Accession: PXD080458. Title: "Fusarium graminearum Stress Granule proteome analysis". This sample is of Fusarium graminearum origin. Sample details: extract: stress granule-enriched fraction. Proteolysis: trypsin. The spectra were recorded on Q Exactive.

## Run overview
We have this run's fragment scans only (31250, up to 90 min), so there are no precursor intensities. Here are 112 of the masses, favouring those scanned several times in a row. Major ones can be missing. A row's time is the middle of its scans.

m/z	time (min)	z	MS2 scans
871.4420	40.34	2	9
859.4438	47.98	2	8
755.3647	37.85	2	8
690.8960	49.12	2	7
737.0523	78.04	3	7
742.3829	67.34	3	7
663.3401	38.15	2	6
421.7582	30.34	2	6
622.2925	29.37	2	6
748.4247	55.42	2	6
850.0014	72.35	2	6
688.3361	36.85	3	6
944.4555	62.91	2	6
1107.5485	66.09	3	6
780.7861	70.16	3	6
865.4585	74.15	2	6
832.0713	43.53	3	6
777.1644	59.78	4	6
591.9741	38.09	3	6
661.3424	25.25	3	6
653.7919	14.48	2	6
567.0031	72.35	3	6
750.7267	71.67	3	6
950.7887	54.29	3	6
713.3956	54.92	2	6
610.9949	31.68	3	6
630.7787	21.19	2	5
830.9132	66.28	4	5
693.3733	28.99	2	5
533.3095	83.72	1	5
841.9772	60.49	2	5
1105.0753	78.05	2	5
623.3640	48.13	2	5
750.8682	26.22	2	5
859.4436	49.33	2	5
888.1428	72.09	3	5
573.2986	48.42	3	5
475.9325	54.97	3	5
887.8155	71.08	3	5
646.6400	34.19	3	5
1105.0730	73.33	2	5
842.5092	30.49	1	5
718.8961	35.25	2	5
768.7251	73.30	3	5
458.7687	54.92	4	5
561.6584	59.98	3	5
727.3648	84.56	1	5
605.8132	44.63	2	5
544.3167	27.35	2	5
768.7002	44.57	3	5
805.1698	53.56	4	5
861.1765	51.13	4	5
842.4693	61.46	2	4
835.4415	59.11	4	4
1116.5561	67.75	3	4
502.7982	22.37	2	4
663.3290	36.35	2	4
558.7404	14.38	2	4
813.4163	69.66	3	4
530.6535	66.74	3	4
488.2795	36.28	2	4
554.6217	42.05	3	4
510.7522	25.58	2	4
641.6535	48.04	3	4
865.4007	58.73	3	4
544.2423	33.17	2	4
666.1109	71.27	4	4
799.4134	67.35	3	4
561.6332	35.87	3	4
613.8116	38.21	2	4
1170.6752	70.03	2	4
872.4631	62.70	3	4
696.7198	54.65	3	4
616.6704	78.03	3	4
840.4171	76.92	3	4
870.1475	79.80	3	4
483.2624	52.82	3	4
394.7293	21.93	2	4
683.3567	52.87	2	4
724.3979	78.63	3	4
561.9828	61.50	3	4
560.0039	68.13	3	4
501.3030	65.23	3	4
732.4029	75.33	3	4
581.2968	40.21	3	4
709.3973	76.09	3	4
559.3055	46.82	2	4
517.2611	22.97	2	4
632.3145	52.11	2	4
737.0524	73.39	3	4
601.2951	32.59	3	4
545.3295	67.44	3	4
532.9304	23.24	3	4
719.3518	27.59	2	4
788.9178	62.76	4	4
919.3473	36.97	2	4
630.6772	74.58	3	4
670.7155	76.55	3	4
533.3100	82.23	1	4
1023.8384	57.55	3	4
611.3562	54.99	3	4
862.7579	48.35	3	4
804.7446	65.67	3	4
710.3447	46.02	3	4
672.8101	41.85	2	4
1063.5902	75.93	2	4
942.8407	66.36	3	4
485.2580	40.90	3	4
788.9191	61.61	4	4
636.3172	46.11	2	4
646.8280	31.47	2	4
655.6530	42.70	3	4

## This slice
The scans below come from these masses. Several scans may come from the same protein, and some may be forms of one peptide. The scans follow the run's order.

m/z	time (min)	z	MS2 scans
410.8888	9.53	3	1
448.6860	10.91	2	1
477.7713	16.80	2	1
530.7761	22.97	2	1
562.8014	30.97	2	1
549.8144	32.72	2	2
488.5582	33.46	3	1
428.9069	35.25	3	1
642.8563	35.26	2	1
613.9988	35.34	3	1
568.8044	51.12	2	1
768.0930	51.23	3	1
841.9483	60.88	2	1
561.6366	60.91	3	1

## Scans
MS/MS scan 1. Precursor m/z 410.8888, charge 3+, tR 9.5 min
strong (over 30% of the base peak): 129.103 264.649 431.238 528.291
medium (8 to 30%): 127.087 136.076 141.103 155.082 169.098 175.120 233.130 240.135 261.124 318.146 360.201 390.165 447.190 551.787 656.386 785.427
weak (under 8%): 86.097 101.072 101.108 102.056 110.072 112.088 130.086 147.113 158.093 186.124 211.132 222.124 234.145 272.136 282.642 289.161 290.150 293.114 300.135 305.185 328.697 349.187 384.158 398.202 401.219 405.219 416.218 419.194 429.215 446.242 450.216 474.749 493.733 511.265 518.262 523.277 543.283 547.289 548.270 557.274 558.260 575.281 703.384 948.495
Marked peaks: 528.29 -> y5, 264.65 -> y5++, 431.24 -> y4, 240.14 -> int. PAA, 155.08 -> int. GP, 360.20 -> y3, 169.10 -> b2-NH3, 175.12 -> y1, 551.79 -> y10++, 127.09 -> int. GP-CO, 233.13 -> int. PY-CO, 318.15 -> int. GPY, 785.43 -> y7, 656.39 -> y6, 136.08 -> immonium Y, 390.17 -> int. PYE, 447.19 -> int. GPYE, 261.12 -> int. PY, 575.28 -> b5, 523.28 -> y9++, 511.27 -> y5-NH3, 703.38 -> b6, 948.50 -> y8, 558.26 -> b5-NH3, 102.06 -> immonium E, 186.12 -> b2, 349.19 -> y9+++, 101.11 -> a1, 289.16 -> y2, 446.24 -> b4, 293.11 -> int. YE, 272.14 -> y2-NH3, 429.22 -> b4-NH3, 328.70 -> y6++, 474.75 -> y8++, 158.09 -> y1-NH3, 547.29 -> a5, 557.27 -> b5-H2O, 518.26 -> int. PYEK, 405.22 -> prec-NH3+++, 112.09 -> immonium R-NH3
ID: KGPYEKPAANR - fairly high, 90%
From: rRNA adenine N(6)-methyltransferase (FUG_LOCUS89308, A0A2H3HCT4, Gibberella zeae)

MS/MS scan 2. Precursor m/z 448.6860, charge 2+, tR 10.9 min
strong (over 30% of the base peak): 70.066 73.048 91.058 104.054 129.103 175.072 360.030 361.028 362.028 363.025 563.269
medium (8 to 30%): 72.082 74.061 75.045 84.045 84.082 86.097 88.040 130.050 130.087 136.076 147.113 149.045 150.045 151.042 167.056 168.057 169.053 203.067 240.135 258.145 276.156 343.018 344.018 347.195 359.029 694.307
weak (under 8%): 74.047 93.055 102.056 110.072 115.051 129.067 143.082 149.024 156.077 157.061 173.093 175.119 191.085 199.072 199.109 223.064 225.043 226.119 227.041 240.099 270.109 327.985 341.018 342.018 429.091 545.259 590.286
Marked peaks: 175.07 -> a2, 104.05 -> immonium M, 129.10 -> y1-H2O, 563.27 -> y5, 84.08 -> immonium K-NH3, 147.11 -> y1, 74.06 -> immonium T, 88.04 -> a1, 203.07 -> b2, 130.09 -> y1-NH3, 276.16 -> y2, 694.31 -> y6, 347.20 -> y3, 258.15 -> y2-H2O, 84.05 -> immonium E-H2O, 102.06 -> immonium E, 545.26 -> y5-H2O
ID: DSMDTAEK - fairly high, 85%
From: rRNA adenine N(6)-methyltransferase (FUG_LOCUS89308, A0A2H3HCT4, Gibberella zeae)

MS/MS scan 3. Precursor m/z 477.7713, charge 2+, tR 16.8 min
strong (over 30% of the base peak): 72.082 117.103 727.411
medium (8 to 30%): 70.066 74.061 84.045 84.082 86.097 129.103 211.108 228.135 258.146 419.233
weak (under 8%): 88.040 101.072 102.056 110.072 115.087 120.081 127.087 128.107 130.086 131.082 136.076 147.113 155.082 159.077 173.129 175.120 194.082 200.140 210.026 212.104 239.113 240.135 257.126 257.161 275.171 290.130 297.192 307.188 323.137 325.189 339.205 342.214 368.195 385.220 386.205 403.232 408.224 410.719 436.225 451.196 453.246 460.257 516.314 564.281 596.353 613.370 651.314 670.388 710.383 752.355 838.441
Marked peaks: 72.08 -> immonium V, 727.41 -> y7, 70.07 -> immonium P, 129.10 -> y1-H2O, 228.14 -> b2, 84.08 -> immonium K-NH3, 211.11 -> b2-NH3, 84.05 -> immonium Q-NH3, 258.15 -> y2-NH3, 86.10 -> immonium L/I, 613.37 -> y5, 147.11 -> y1, 385.22 -> y3-H2O, 275.17 -> y2, 130.09 -> y1-NH3, 838.44 -> y8-NH3, 386.21 -> y3-NH3, 101.07 -> immonium Q, 127.09 -> int. GP-CO, 670.39 -> y6, 403.23 -> y3, 212.10 -> int. GGP, 307.19 -> y5++, 257.16 -> a3, 200.14 -> a2, 339.21 -> int. PLQ, 155.08 -> int. GP, 325.19 -> int. GGPL, 516.31 -> y4, 710.38 -> y7-NH3, 257.13 -> int. QQ
ID: VQGGPLQQK - high, 99%
From: rRNA adenine N(6)-methyltransferase (FUG_LOCUS89308, A0A2H3HCT4, Gibberella zeae)

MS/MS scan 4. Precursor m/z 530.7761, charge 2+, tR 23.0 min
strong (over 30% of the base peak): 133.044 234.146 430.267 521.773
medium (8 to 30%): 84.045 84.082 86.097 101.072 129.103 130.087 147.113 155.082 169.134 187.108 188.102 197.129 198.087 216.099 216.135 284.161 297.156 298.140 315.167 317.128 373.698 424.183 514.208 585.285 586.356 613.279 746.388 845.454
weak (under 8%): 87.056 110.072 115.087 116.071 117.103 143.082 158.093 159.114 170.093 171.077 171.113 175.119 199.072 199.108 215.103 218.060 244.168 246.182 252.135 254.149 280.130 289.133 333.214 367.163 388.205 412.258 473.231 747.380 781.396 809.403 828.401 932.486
Marked peaks: 430.27 -> y4, 234.15 -> y2, 521.77 -> prec-H2O++, 133.04 -> immonium C(cam), 586.36 -> y6, 746.39 -> y7, 129.10 -> y1-H2O, 613.28 -> b6-H2O, 147.11 -> y1, 84.08 -> immonium K-NH3, 101.07 -> a1, 84.05 -> immonium Q-NH3, 317.13 -> int. VC[Carbamidomethyl]G, 187.11 -> int. SV, 216.14 -> y2-H2O, 198.09 -> b2-H2O, 130.09 -> y1-NH3, 297.16 -> b3-H2O, 169.13 -> int. VP-CO, 216.10 -> b2, 514.21 -> b5-H2O, 188.10 -> a2, 373.70 -> y7++, 284.16 -> int. PVS, 298.14 -> b3-NH3, 845.45 -> y8, 315.17 -> b3, 197.13 -> int. VP, 218.06 -> int. C[Carbamidomethyl]G, 809.40 -> b8-H2O, 412.26 -> y4-H2O, 333.21 -> y3, 159.11 -> int. SV-CO, 254.15 -> int. GVP, 199.07 -> b2-NH3, 932.49 -> y9
ID: QSVC[Carbamidomethyl]GVPVSK - high, 99%
From: rRNA adenine N(6)-methyltransferase (FUG_LOCUS89308, A0A2H3HCT4, Gibberella zeae)

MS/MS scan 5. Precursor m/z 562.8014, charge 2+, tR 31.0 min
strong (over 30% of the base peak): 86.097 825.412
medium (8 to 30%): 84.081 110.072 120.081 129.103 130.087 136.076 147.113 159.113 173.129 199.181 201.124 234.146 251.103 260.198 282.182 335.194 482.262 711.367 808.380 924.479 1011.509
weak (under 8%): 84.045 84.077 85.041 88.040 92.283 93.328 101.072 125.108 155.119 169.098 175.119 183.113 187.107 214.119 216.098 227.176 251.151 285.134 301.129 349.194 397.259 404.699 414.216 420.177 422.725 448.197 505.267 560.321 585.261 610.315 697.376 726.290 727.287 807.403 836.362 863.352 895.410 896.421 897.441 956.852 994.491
Marked peaks: 86.10 -> immonium L/I, 825.41 -> y7, 173.13 -> a2, 201.12 -> b2, 147.11 -> y1, 924.48 -> y8, 711.37 -> y6, 1011.51 -> y9, 129.10 -> y1-H2O, 84.08 -> immonium K-NH3, 120.08 -> immonium F, 482.26 -> y4, 159.11 -> int. SV-CO, 130.09 -> y1-NH3, 335.19 -> y3, 234.15 -> y2, 282.18 -> b3-H2O, 808.38 -> y7-NH3, 183.11 -> b2-H2O, 807.40 -> y7-H2O, 187.11 -> int. SV, 216.10 -> int. NT, 84.05 -> immonium Q-NH3, 610.32 -> y5, 214.12 -> int. VN, 994.49 -> y9-NH3, 101.07 -> immonium Q, 404.70 -> y7-NH3++, 169.10 -> int. SV-H2O
ID: LSVNTQFTSK - high, 99%
From: rRNA adenine N(6)-methyltransferase (FUG_LOCUS89308, A0A2H3HCT4, Gibberella zeae)

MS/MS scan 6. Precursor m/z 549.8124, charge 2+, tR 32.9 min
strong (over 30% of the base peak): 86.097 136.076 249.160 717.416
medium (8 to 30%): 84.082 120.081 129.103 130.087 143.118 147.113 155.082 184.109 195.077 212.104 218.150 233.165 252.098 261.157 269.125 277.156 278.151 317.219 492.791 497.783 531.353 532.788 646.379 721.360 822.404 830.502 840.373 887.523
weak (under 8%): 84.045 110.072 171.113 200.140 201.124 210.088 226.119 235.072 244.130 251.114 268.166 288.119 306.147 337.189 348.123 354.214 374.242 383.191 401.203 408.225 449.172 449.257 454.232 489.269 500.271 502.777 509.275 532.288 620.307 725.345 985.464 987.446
Marked peaks: 86.10 -> immonium L/I, 717.42 -> y7, 212.10 -> b2, 129.10 -> y1-H2O, 147.11 -> y1, 218.15 -> y2, 492.79 -> y10++, 646.38 -> y6, 887.52 -> y9, 155.08 -> int. PG, 84.08 -> immonium K-NH3, 269.13 -> b3, 130.09 -> y1-NH3, 317.22 -> y3, 830.50 -> y8, 252.10 -> b3-NH3, 531.35 -> y5, 195.08 -> b2-NH3, 184.11 -> a2, 143.12 -> int. GI-CO, 401.20 -> int. IADT, 268.17 -> int. PGI, 288.12 -> int. ADT, 454.23 -> int. PGIAD, 201.12 -> y2-NH3, 200.14 -> y2-H2O, 251.11 -> b3-H2O, 171.11 -> int. GI
ID: NPGIADTIVAK - high, 99%
From: rRNA adenine N(6)-methyltransferase (FUG_LOCUS89308, A0A2H3HCT4, Gibberella zeae)
Probably mixed in: IFDSETFNK (2+, m/z 550.77): 261.16 -> y2, 408.23 -> y3, 509.28 -> y4, 725.35 -> y6, 840.37 -> y7, 987.45 -> y8

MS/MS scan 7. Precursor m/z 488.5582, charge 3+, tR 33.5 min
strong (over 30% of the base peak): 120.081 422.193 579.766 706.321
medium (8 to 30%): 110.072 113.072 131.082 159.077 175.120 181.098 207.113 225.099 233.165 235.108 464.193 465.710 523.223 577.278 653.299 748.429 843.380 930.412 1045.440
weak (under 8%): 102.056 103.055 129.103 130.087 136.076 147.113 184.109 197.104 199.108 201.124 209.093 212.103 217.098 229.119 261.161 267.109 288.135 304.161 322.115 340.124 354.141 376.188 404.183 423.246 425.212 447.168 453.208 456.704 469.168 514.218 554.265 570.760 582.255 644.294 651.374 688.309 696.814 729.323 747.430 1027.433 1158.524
Marked peaks: 120.08 -> immonium F, 706.32 -> y5, 579.77 -> y9++, 422.19 -> y6++, 577.28 -> y4, 523.22 -> y8++, 207.11 -> int. SF-CO, 465.71 -> y7++, 131.08 -> a2, 1045.44 -> y8, 110.07 -> immonium H, 233.17 -> int. FL-CO, 930.41 -> y7, 464.19 -> y3, 175.12 -> y1, 843.38 -> y6, 159.08 -> b2, 653.30 -> y10++, 225.10 -> int. SH, 235.11 -> int. SF, 696.81 -> y11++, 570.76 -> y9-H2O++, 288.14 -> b3-H2O, 514.22 -> y8-H2O++, 688.31 -> y5-H2O, 456.70 -> y7-H2O++, 469.17 -> int. DSHE, 261.16 -> int. FL, 354.14 -> int. SHE, 1158.52 -> y9, 340.12 -> int. DSH, 229.12 -> int. LD, 267.11 -> int. HE, 197.10 -> int. SH-CO, 322.12 -> int. DSH-H2O, 304.16 -> y2, 453.21 -> int. LDSH, 447.17 -> y3-NH3, 376.19 -> int. FLD, 1027.43 -> y8-H2O, 102.06 -> immonium E, 201.12 -> int. LD-CO, 644.29 -> y10-H2O++, 217.10 -> int. SF-H2O
ID: ASFLDSHEIC[Carbamidomethyl]ER - high, 99%
From: rRNA adenine N(6)-methyltransferase (FUG_LOCUS89308, A0A2H3HCT4, Gibberella zeae)

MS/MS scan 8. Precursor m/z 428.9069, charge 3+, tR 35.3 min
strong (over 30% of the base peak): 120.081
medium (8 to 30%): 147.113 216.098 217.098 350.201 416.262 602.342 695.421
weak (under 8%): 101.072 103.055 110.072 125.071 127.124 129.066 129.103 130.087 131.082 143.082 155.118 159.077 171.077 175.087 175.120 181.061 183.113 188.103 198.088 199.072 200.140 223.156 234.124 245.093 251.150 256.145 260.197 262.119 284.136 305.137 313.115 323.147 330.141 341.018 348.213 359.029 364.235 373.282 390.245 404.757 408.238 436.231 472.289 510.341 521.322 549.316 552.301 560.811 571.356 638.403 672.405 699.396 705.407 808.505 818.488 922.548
Marked peaks: 120.08 -> immonium F, 695.42 -> y6, 216.10 -> int. NT, 147.11 -> y1, 436.23 -> int. IGQH, 110.07 -> immonium H, 129.10 -> y1-H2O, 260.20 -> y2, 323.15 -> int. GQH, 130.09 -> y1-NH3, 808.51 -> y7, 245.09 -> b2-NH3, 262.12 -> b2, 510.34 -> y4, 251.15 -> int. HI, 188.10 -> int. NT-CO, 198.09 -> int. NT-H2O, 922.55 -> y8, 373.28 -> y3, 348.21 -> y6++, 223.16 -> int. HI-CO, 234.12 -> a2, 404.76 -> y7++, 638.40 -> y5, 560.81 -> y10-NH3++, 101.07 -> immonium Q, 330.14 -> int. NTN, 364.24 -> int. HIL
ID: FNTNIGQHILK - high, 99%
From: rRNA adenine N(6)-methyltransferase (FUG_LOCUS89308, A0A2H3HCT4, Gibberella zeae)

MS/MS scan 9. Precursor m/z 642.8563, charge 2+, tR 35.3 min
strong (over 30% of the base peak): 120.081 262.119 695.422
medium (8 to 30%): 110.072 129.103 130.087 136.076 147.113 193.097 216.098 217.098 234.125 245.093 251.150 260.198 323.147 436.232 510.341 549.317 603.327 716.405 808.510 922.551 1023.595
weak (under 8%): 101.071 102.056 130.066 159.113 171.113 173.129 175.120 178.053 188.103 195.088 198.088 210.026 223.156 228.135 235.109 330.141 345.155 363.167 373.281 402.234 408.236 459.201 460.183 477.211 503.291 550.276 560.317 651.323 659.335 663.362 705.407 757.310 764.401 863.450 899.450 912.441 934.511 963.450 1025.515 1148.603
The same neutral mass as scan 8, at another charge and at about the same time. Shared peaks include scan 8's b2, y1, y2, y3, y4, y6, y7 and y8.
Marked peaks: 120.08 -> immonium F, 695.42 -> y6, 262.12 -> b2, 147.11 -> y1, 110.07 -> immonium H, 1023.60 -> y9, 129.10 -> y1-H2O, 260.20 -> y2, 216.10 -> int. NT, 436.23 -> int. IGQH, 808.51 -> y7, 922.55 -> y8, 323.15 -> int. GQH, 510.34 -> y4, 245.09 -> b2-NH3, 130.09 -> y1-NH3, 251.15 -> int. HI, 234.13 -> a2, 460.18 -> b4-NH3, 363.17 -> b3, 373.28 -> y3, 198.09 -> int. NT-H2O, 223.16 -> int. HI-CO, 345.16 -> b3-H2O, 228.14 -> int. NI, 171.11 -> int. IG, 560.32 -> y10-H2O++, 330.14 -> int. NTN, 101.07 -> immonium Q, 477.21 -> b4, 459.20 -> b4-H2O, 912.44 -> b8, 1025.52 -> b9, 188.10 -> int. NT-CO
ID: FNTNIGQHILK - high, 99%
From: rRNA adenine N(6)-methyltransferase (FUG_LOCUS89308, A0A2H3HCT4, Gibberella zeae)

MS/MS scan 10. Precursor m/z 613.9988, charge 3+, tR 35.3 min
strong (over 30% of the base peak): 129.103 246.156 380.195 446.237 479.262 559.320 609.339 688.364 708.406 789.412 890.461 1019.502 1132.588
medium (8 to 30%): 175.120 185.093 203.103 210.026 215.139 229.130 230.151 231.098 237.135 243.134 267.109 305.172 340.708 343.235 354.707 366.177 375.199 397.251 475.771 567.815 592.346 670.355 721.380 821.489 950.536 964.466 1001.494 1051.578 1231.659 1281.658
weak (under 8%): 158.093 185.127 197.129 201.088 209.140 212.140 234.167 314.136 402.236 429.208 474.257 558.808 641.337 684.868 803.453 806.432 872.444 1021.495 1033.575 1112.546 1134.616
Marked peaks: 559.32 -> y5, 446.24 -> y4, 688.36 -> y6, 246.16 -> y2, 789.41 -> y7, 890.46 -> y8, 1019.50 -> y9, 609.34 -> b5, 1132.59 -> y10, 708.41 -> b6, 479.26 -> int. IEHV, 380.20 -> int. IEH, 375.20 -> y3, 175.12 -> y1, 230.15 -> b2, 950.54 -> b8, 475.77 -> b8++, 215.14 -> int. IE-CO, 203.10 -> int. TT, 185.09 -> int. TT-H2O, 670.36 -> y6-H2O, 243.13 -> int. IE, 305.17 -> b5++, 821.49 -> b7, 267.11 -> int. EH, 366.18 -> int. EHV, 237.14 -> int. HV, 231.10 -> int. ET, 567.82 -> b10-H2O++, 1001.49 -> y9-H2O, 1231.66 -> y11, 343.24 -> b3, 1051.58 -> b9, 229.13 -> y2-NH3, 354.71 -> b6++, 1281.66 -> b11, 209.14 -> int. HV-CO, 1033.58 -> b9-H2O, 872.44 -> y8-H2O, 641.34 -> b11++, 158.09 -> y1-NH3, 212.14 -> b2-H2O, 185.13 -> int. LA, 429.21 -> y4-NH3, 684.87 -> y12++, 201.09 -> int. AE, 1134.62 -> b10-H2O
ID: TKIEHVLETTELAEAR - high, 98%
From: rRNA adenine N(6)-methyltransferase (FUG_LOCUS89308, A0A2H3HCT4, Gibberella zeae)

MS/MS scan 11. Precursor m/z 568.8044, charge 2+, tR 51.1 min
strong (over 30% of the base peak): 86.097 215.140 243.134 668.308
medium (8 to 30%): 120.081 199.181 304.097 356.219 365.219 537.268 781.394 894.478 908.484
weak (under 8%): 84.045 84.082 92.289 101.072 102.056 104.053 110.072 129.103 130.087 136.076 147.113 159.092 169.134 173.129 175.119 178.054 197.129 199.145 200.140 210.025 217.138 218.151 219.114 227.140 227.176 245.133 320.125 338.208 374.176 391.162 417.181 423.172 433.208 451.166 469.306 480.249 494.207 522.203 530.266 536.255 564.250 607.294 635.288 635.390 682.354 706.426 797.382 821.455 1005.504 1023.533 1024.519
Marked peaks: 86.10 -> immonium L/I, 243.13 -> b2, 215.14 -> a2, 668.31 -> y6, 781.39 -> y7, 894.48 -> y8, 199.18 -> int. II-CO, 537.27 -> y5, 365.22 -> y3, 356.22 -> b3, 120.08 -> immonium F, 304.10 -> int. MGD, 218.15 -> y2, 227.18 -> int. II, 147.11 -> y1, 102.06 -> immonium E, 129.10 -> y1-H2O, 320.13 -> int. GDF, 391.16 -> int. GDFA, 104.05 -> immonium M, 130.09 -> y1-NH3, 84.08 -> immonium K-NH3, 480.25 -> y4, 451.17 -> int. MGDF, 217.14 -> int. IM-CO, 84.05 -> immonium E-H2O, 417.18 -> int. IMGD, 245.13 -> int. IM, 200.14 -> y2-H2O, 338.21 -> b3-H2O, 1005.50 -> y9-H2O, 219.11 -> int. FA, 469.31 -> b4
ID: LEIIMGDFAK - high, 99%
From: rRNA adenine N(6)-methyltransferase (FUG_LOCUS89308, A0A2H3HCT4, Gibberella zeae)

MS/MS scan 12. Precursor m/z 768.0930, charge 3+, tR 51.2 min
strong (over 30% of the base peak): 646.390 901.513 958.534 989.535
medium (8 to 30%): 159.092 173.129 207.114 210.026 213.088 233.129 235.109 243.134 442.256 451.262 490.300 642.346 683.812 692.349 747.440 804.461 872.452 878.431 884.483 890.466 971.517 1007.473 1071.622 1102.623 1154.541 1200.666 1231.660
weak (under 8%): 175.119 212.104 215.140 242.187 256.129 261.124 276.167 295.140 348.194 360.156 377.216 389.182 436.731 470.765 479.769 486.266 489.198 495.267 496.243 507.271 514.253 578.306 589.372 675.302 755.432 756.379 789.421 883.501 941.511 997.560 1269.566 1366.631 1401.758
Marked peaks: 901.51 -> y9, 958.53 -> y10, 989.54 -> b9, 646.39 -> y6, 451.26 -> y9++, 1231.66 -> b11, 1071.62 -> y11, 890.47 -> b8, 804.46 -> y8, 490.30 -> y4, 747.44 -> y7, 243.13 -> int. LE, 235.11 -> b2, 1200.67 -> y12, 1102.62 -> b10, 884.48 -> y9-NH3, 442.26 -> y9-H2O++, 872.45 -> b8-H2O, 207.11 -> a2, 971.52 -> b9-H2O, 479.77 -> y10++, 377.22 -> y3, 486.27 -> b9-H2O++, 514.25 -> int. PTDTV, 470.77 -> y10-H2O++, 941.51 -> y10-NH3, 175.12 -> y1, 495.27 -> b9++, 348.19 -> b3, 589.37 -> y5, 215.14 -> int. LT, 883.50 -> y9-H2O, 1401.76 -> b13, 436.73 -> b8-H2O++, 242.19 -> int. LK, 256.13 -> int. PGT, 212.10 -> int. GPG, 789.42 -> b7, 276.17 -> y2
ID: AYLKPTDTVLEIGPGTGVLTTR - high, 99%
From: rRNA adenine N(6)-methyltransferase (FUG_LOCUS89308, A0A2H3HCT4, Gibberella zeae)

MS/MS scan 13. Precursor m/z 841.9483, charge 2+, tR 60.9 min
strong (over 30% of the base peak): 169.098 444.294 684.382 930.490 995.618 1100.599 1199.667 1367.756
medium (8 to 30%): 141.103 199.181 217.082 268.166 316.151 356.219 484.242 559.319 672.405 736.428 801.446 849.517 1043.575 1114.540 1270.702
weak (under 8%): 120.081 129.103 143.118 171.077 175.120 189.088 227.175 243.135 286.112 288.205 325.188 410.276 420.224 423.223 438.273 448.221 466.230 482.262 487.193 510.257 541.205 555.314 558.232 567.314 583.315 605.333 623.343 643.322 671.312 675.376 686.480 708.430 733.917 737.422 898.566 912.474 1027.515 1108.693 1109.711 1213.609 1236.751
Marked peaks: 1100.60 -> y10, 1367.76 -> y13, 684.38 -> y13++, 444.29 -> y4, 930.49 -> y8, 1199.67 -> y11, 169.10 -> int. PA, 217.08 -> b2, 268.17 -> int. VPA, 801.45 -> y7, 1270.70 -> y12, 484.24 -> b5, 1043.58 -> y9, 141.10 -> int. PA-CO, 672.41 -> y6, 316.15 -> b3, 559.32 -> y5, 175.12 -> y1, 325.19 -> int. PAVG, 189.09 -> a2, 675.38 -> y13-H2O++, 243.14 -> int. LE, 567.31 -> int. PAVGLE, 466.23 -> b5-H2O, 438.27 -> int. PAVGL, 555.31 -> a6, 288.21 -> y2, 733.92 -> y14++, 583.32 -> b6, 912.47 -> y8-H2O
ID: TDVPAVGLEELDGVLR - high, 99%
From: rRNA adenine N(6)-methyltransferase (FUG_LOCUS89308, A0A2H3HCT4, Gibberella zeae)
Probably mixed in: FANNGALPPDLSLIIK (2+, m/z 841.98): 686.48 -> y6, 898.57 -> y8, 995.62 -> y9, 1108.69 -> y10, 1236.75 -> y12

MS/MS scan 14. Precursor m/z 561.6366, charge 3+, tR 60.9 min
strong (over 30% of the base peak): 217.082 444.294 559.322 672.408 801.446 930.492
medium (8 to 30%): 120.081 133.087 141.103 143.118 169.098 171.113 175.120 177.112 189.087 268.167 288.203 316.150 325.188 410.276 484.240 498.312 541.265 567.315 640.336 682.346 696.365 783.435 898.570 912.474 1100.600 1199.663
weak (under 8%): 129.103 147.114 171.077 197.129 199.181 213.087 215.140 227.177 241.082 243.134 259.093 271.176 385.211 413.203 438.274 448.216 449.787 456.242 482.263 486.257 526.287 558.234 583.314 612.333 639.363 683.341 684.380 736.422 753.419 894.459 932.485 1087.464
The same neutral mass as scan 13, in a different charge state and at about the same time. The peaks in common include that scan's y4, y5, y6, y7, y8, y10, y11 and y13++.
Marked peaks: 444.29 -> y4, 559.32 -> y5, 672.41 -> y6, 801.45 -> y7, 217.08 -> b2, 930.49 -> y8, 169.10 -> int. PA, 1100.60 -> y10, 175.12 -> y1, 268.17 -> int. VPA, 484.24 -> b5, 640.34 -> b7, 288.20 -> y2, 316.15 -> b3, 912.47 -> y8-H2O, 325.19 -> int. PAVG, 143.12 -> int. AV-CO, 567.32 -> int. PAVGLE, 171.11 -> int. AV, 189.09 -> a2, 141.10 -> int. PA-CO, 783.44 -> y7-H2O, 1199.66 -> y11, 241.08 -> int. EE-H2O, 438.27 -> int. PAVGL, 612.33 -> a7, 243.13 -> int. LE, 271.18 -> y2-NH3, 413.20 -> b4, 197.13 -> int. VP, 583.31 -> b6, 215.14 -> int. LE-CO, 259.09 -> int. EE, 753.42 -> b8, 385.21 -> a4, 684.38 -> y13++
ID: TDVPAVGLEELDGVLR - high, 99%
From: rRNA adenine N(6)-methyltransferase (FUG_LOCUS89308, A0A2H3HCT4, Gibberella zeae)

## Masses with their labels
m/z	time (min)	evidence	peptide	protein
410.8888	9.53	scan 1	KGPYEKPAANR	rRNA adenine N(6)-methyltransferase (A0A2H3HCT4)
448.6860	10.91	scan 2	DSMDTAEK	rRNA adenine N(6)-methyltransferase (A0A2H3HCT4)
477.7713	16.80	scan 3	VQGGPLQQK	rRNA adenine N(6)-methyltransferase (A0A2H3HCT4)
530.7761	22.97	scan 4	QSVC[Carbamidomethyl]GVPVSK	rRNA adenine N(6)-methyltransferase (A0A2H3HCT4)
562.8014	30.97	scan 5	LSVNTQFTSK	rRNA adenine N(6)-methyltransferase (A0A2H3HCT4)
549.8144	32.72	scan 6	NPGIADTIVAK	rRNA adenine N(6)-methyltransferase (A0A2H3HCT4)
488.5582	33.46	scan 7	ASFLDSHEIC[Carbamidomethyl]ER	rRNA adenine N(6)-methyltransferase (A0A2H3HCT4)
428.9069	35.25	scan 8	FNTNIGQHILK	rRNA adenine N(6)-methyltransferase (A0A2H3HCT4)
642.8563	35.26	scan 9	FNTNIGQHILK	rRNA adenine N(6)-methyltransferase (A0A2H3HCT4)
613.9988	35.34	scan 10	TKIEHVLETTELAEAR	rRNA adenine N(6)-methyltransferase (A0A2H3HCT4)
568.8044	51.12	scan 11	LEIIMGDFAK	rRNA adenine N(6)-methyltransferase (A0A2H3HCT4)
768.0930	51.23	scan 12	AYLKPTDTVLEIGPGTGVLTTR	rRNA adenine N(6)-methyltransferase (A0A2H3HCT4)
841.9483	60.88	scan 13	TDVPAVGLEELDGVLR	rRNA adenine N(6)-methyltransferase (A0A2H3HCT4)
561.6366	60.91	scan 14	TDVPAVGLEELDGVLR	rRNA adenine N(6)-methyltransferase (A0A2H3HCT4)

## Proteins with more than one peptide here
- Scans 1, 2, 3, 4, 5, 6, 7, 8, 9, 10, 11, 12, 13 and 14: 12 peptides of rRNA adenine N(6)-methyltransferase (FUG_LOCUS89308, A0A2H3HCT4, Gibberella zeae). These scans cover residues 14-24, 28-71, 96-114, 177-186, 215-230, 242-253, 276-283, 289-298 and 307-322 of its 346 residues.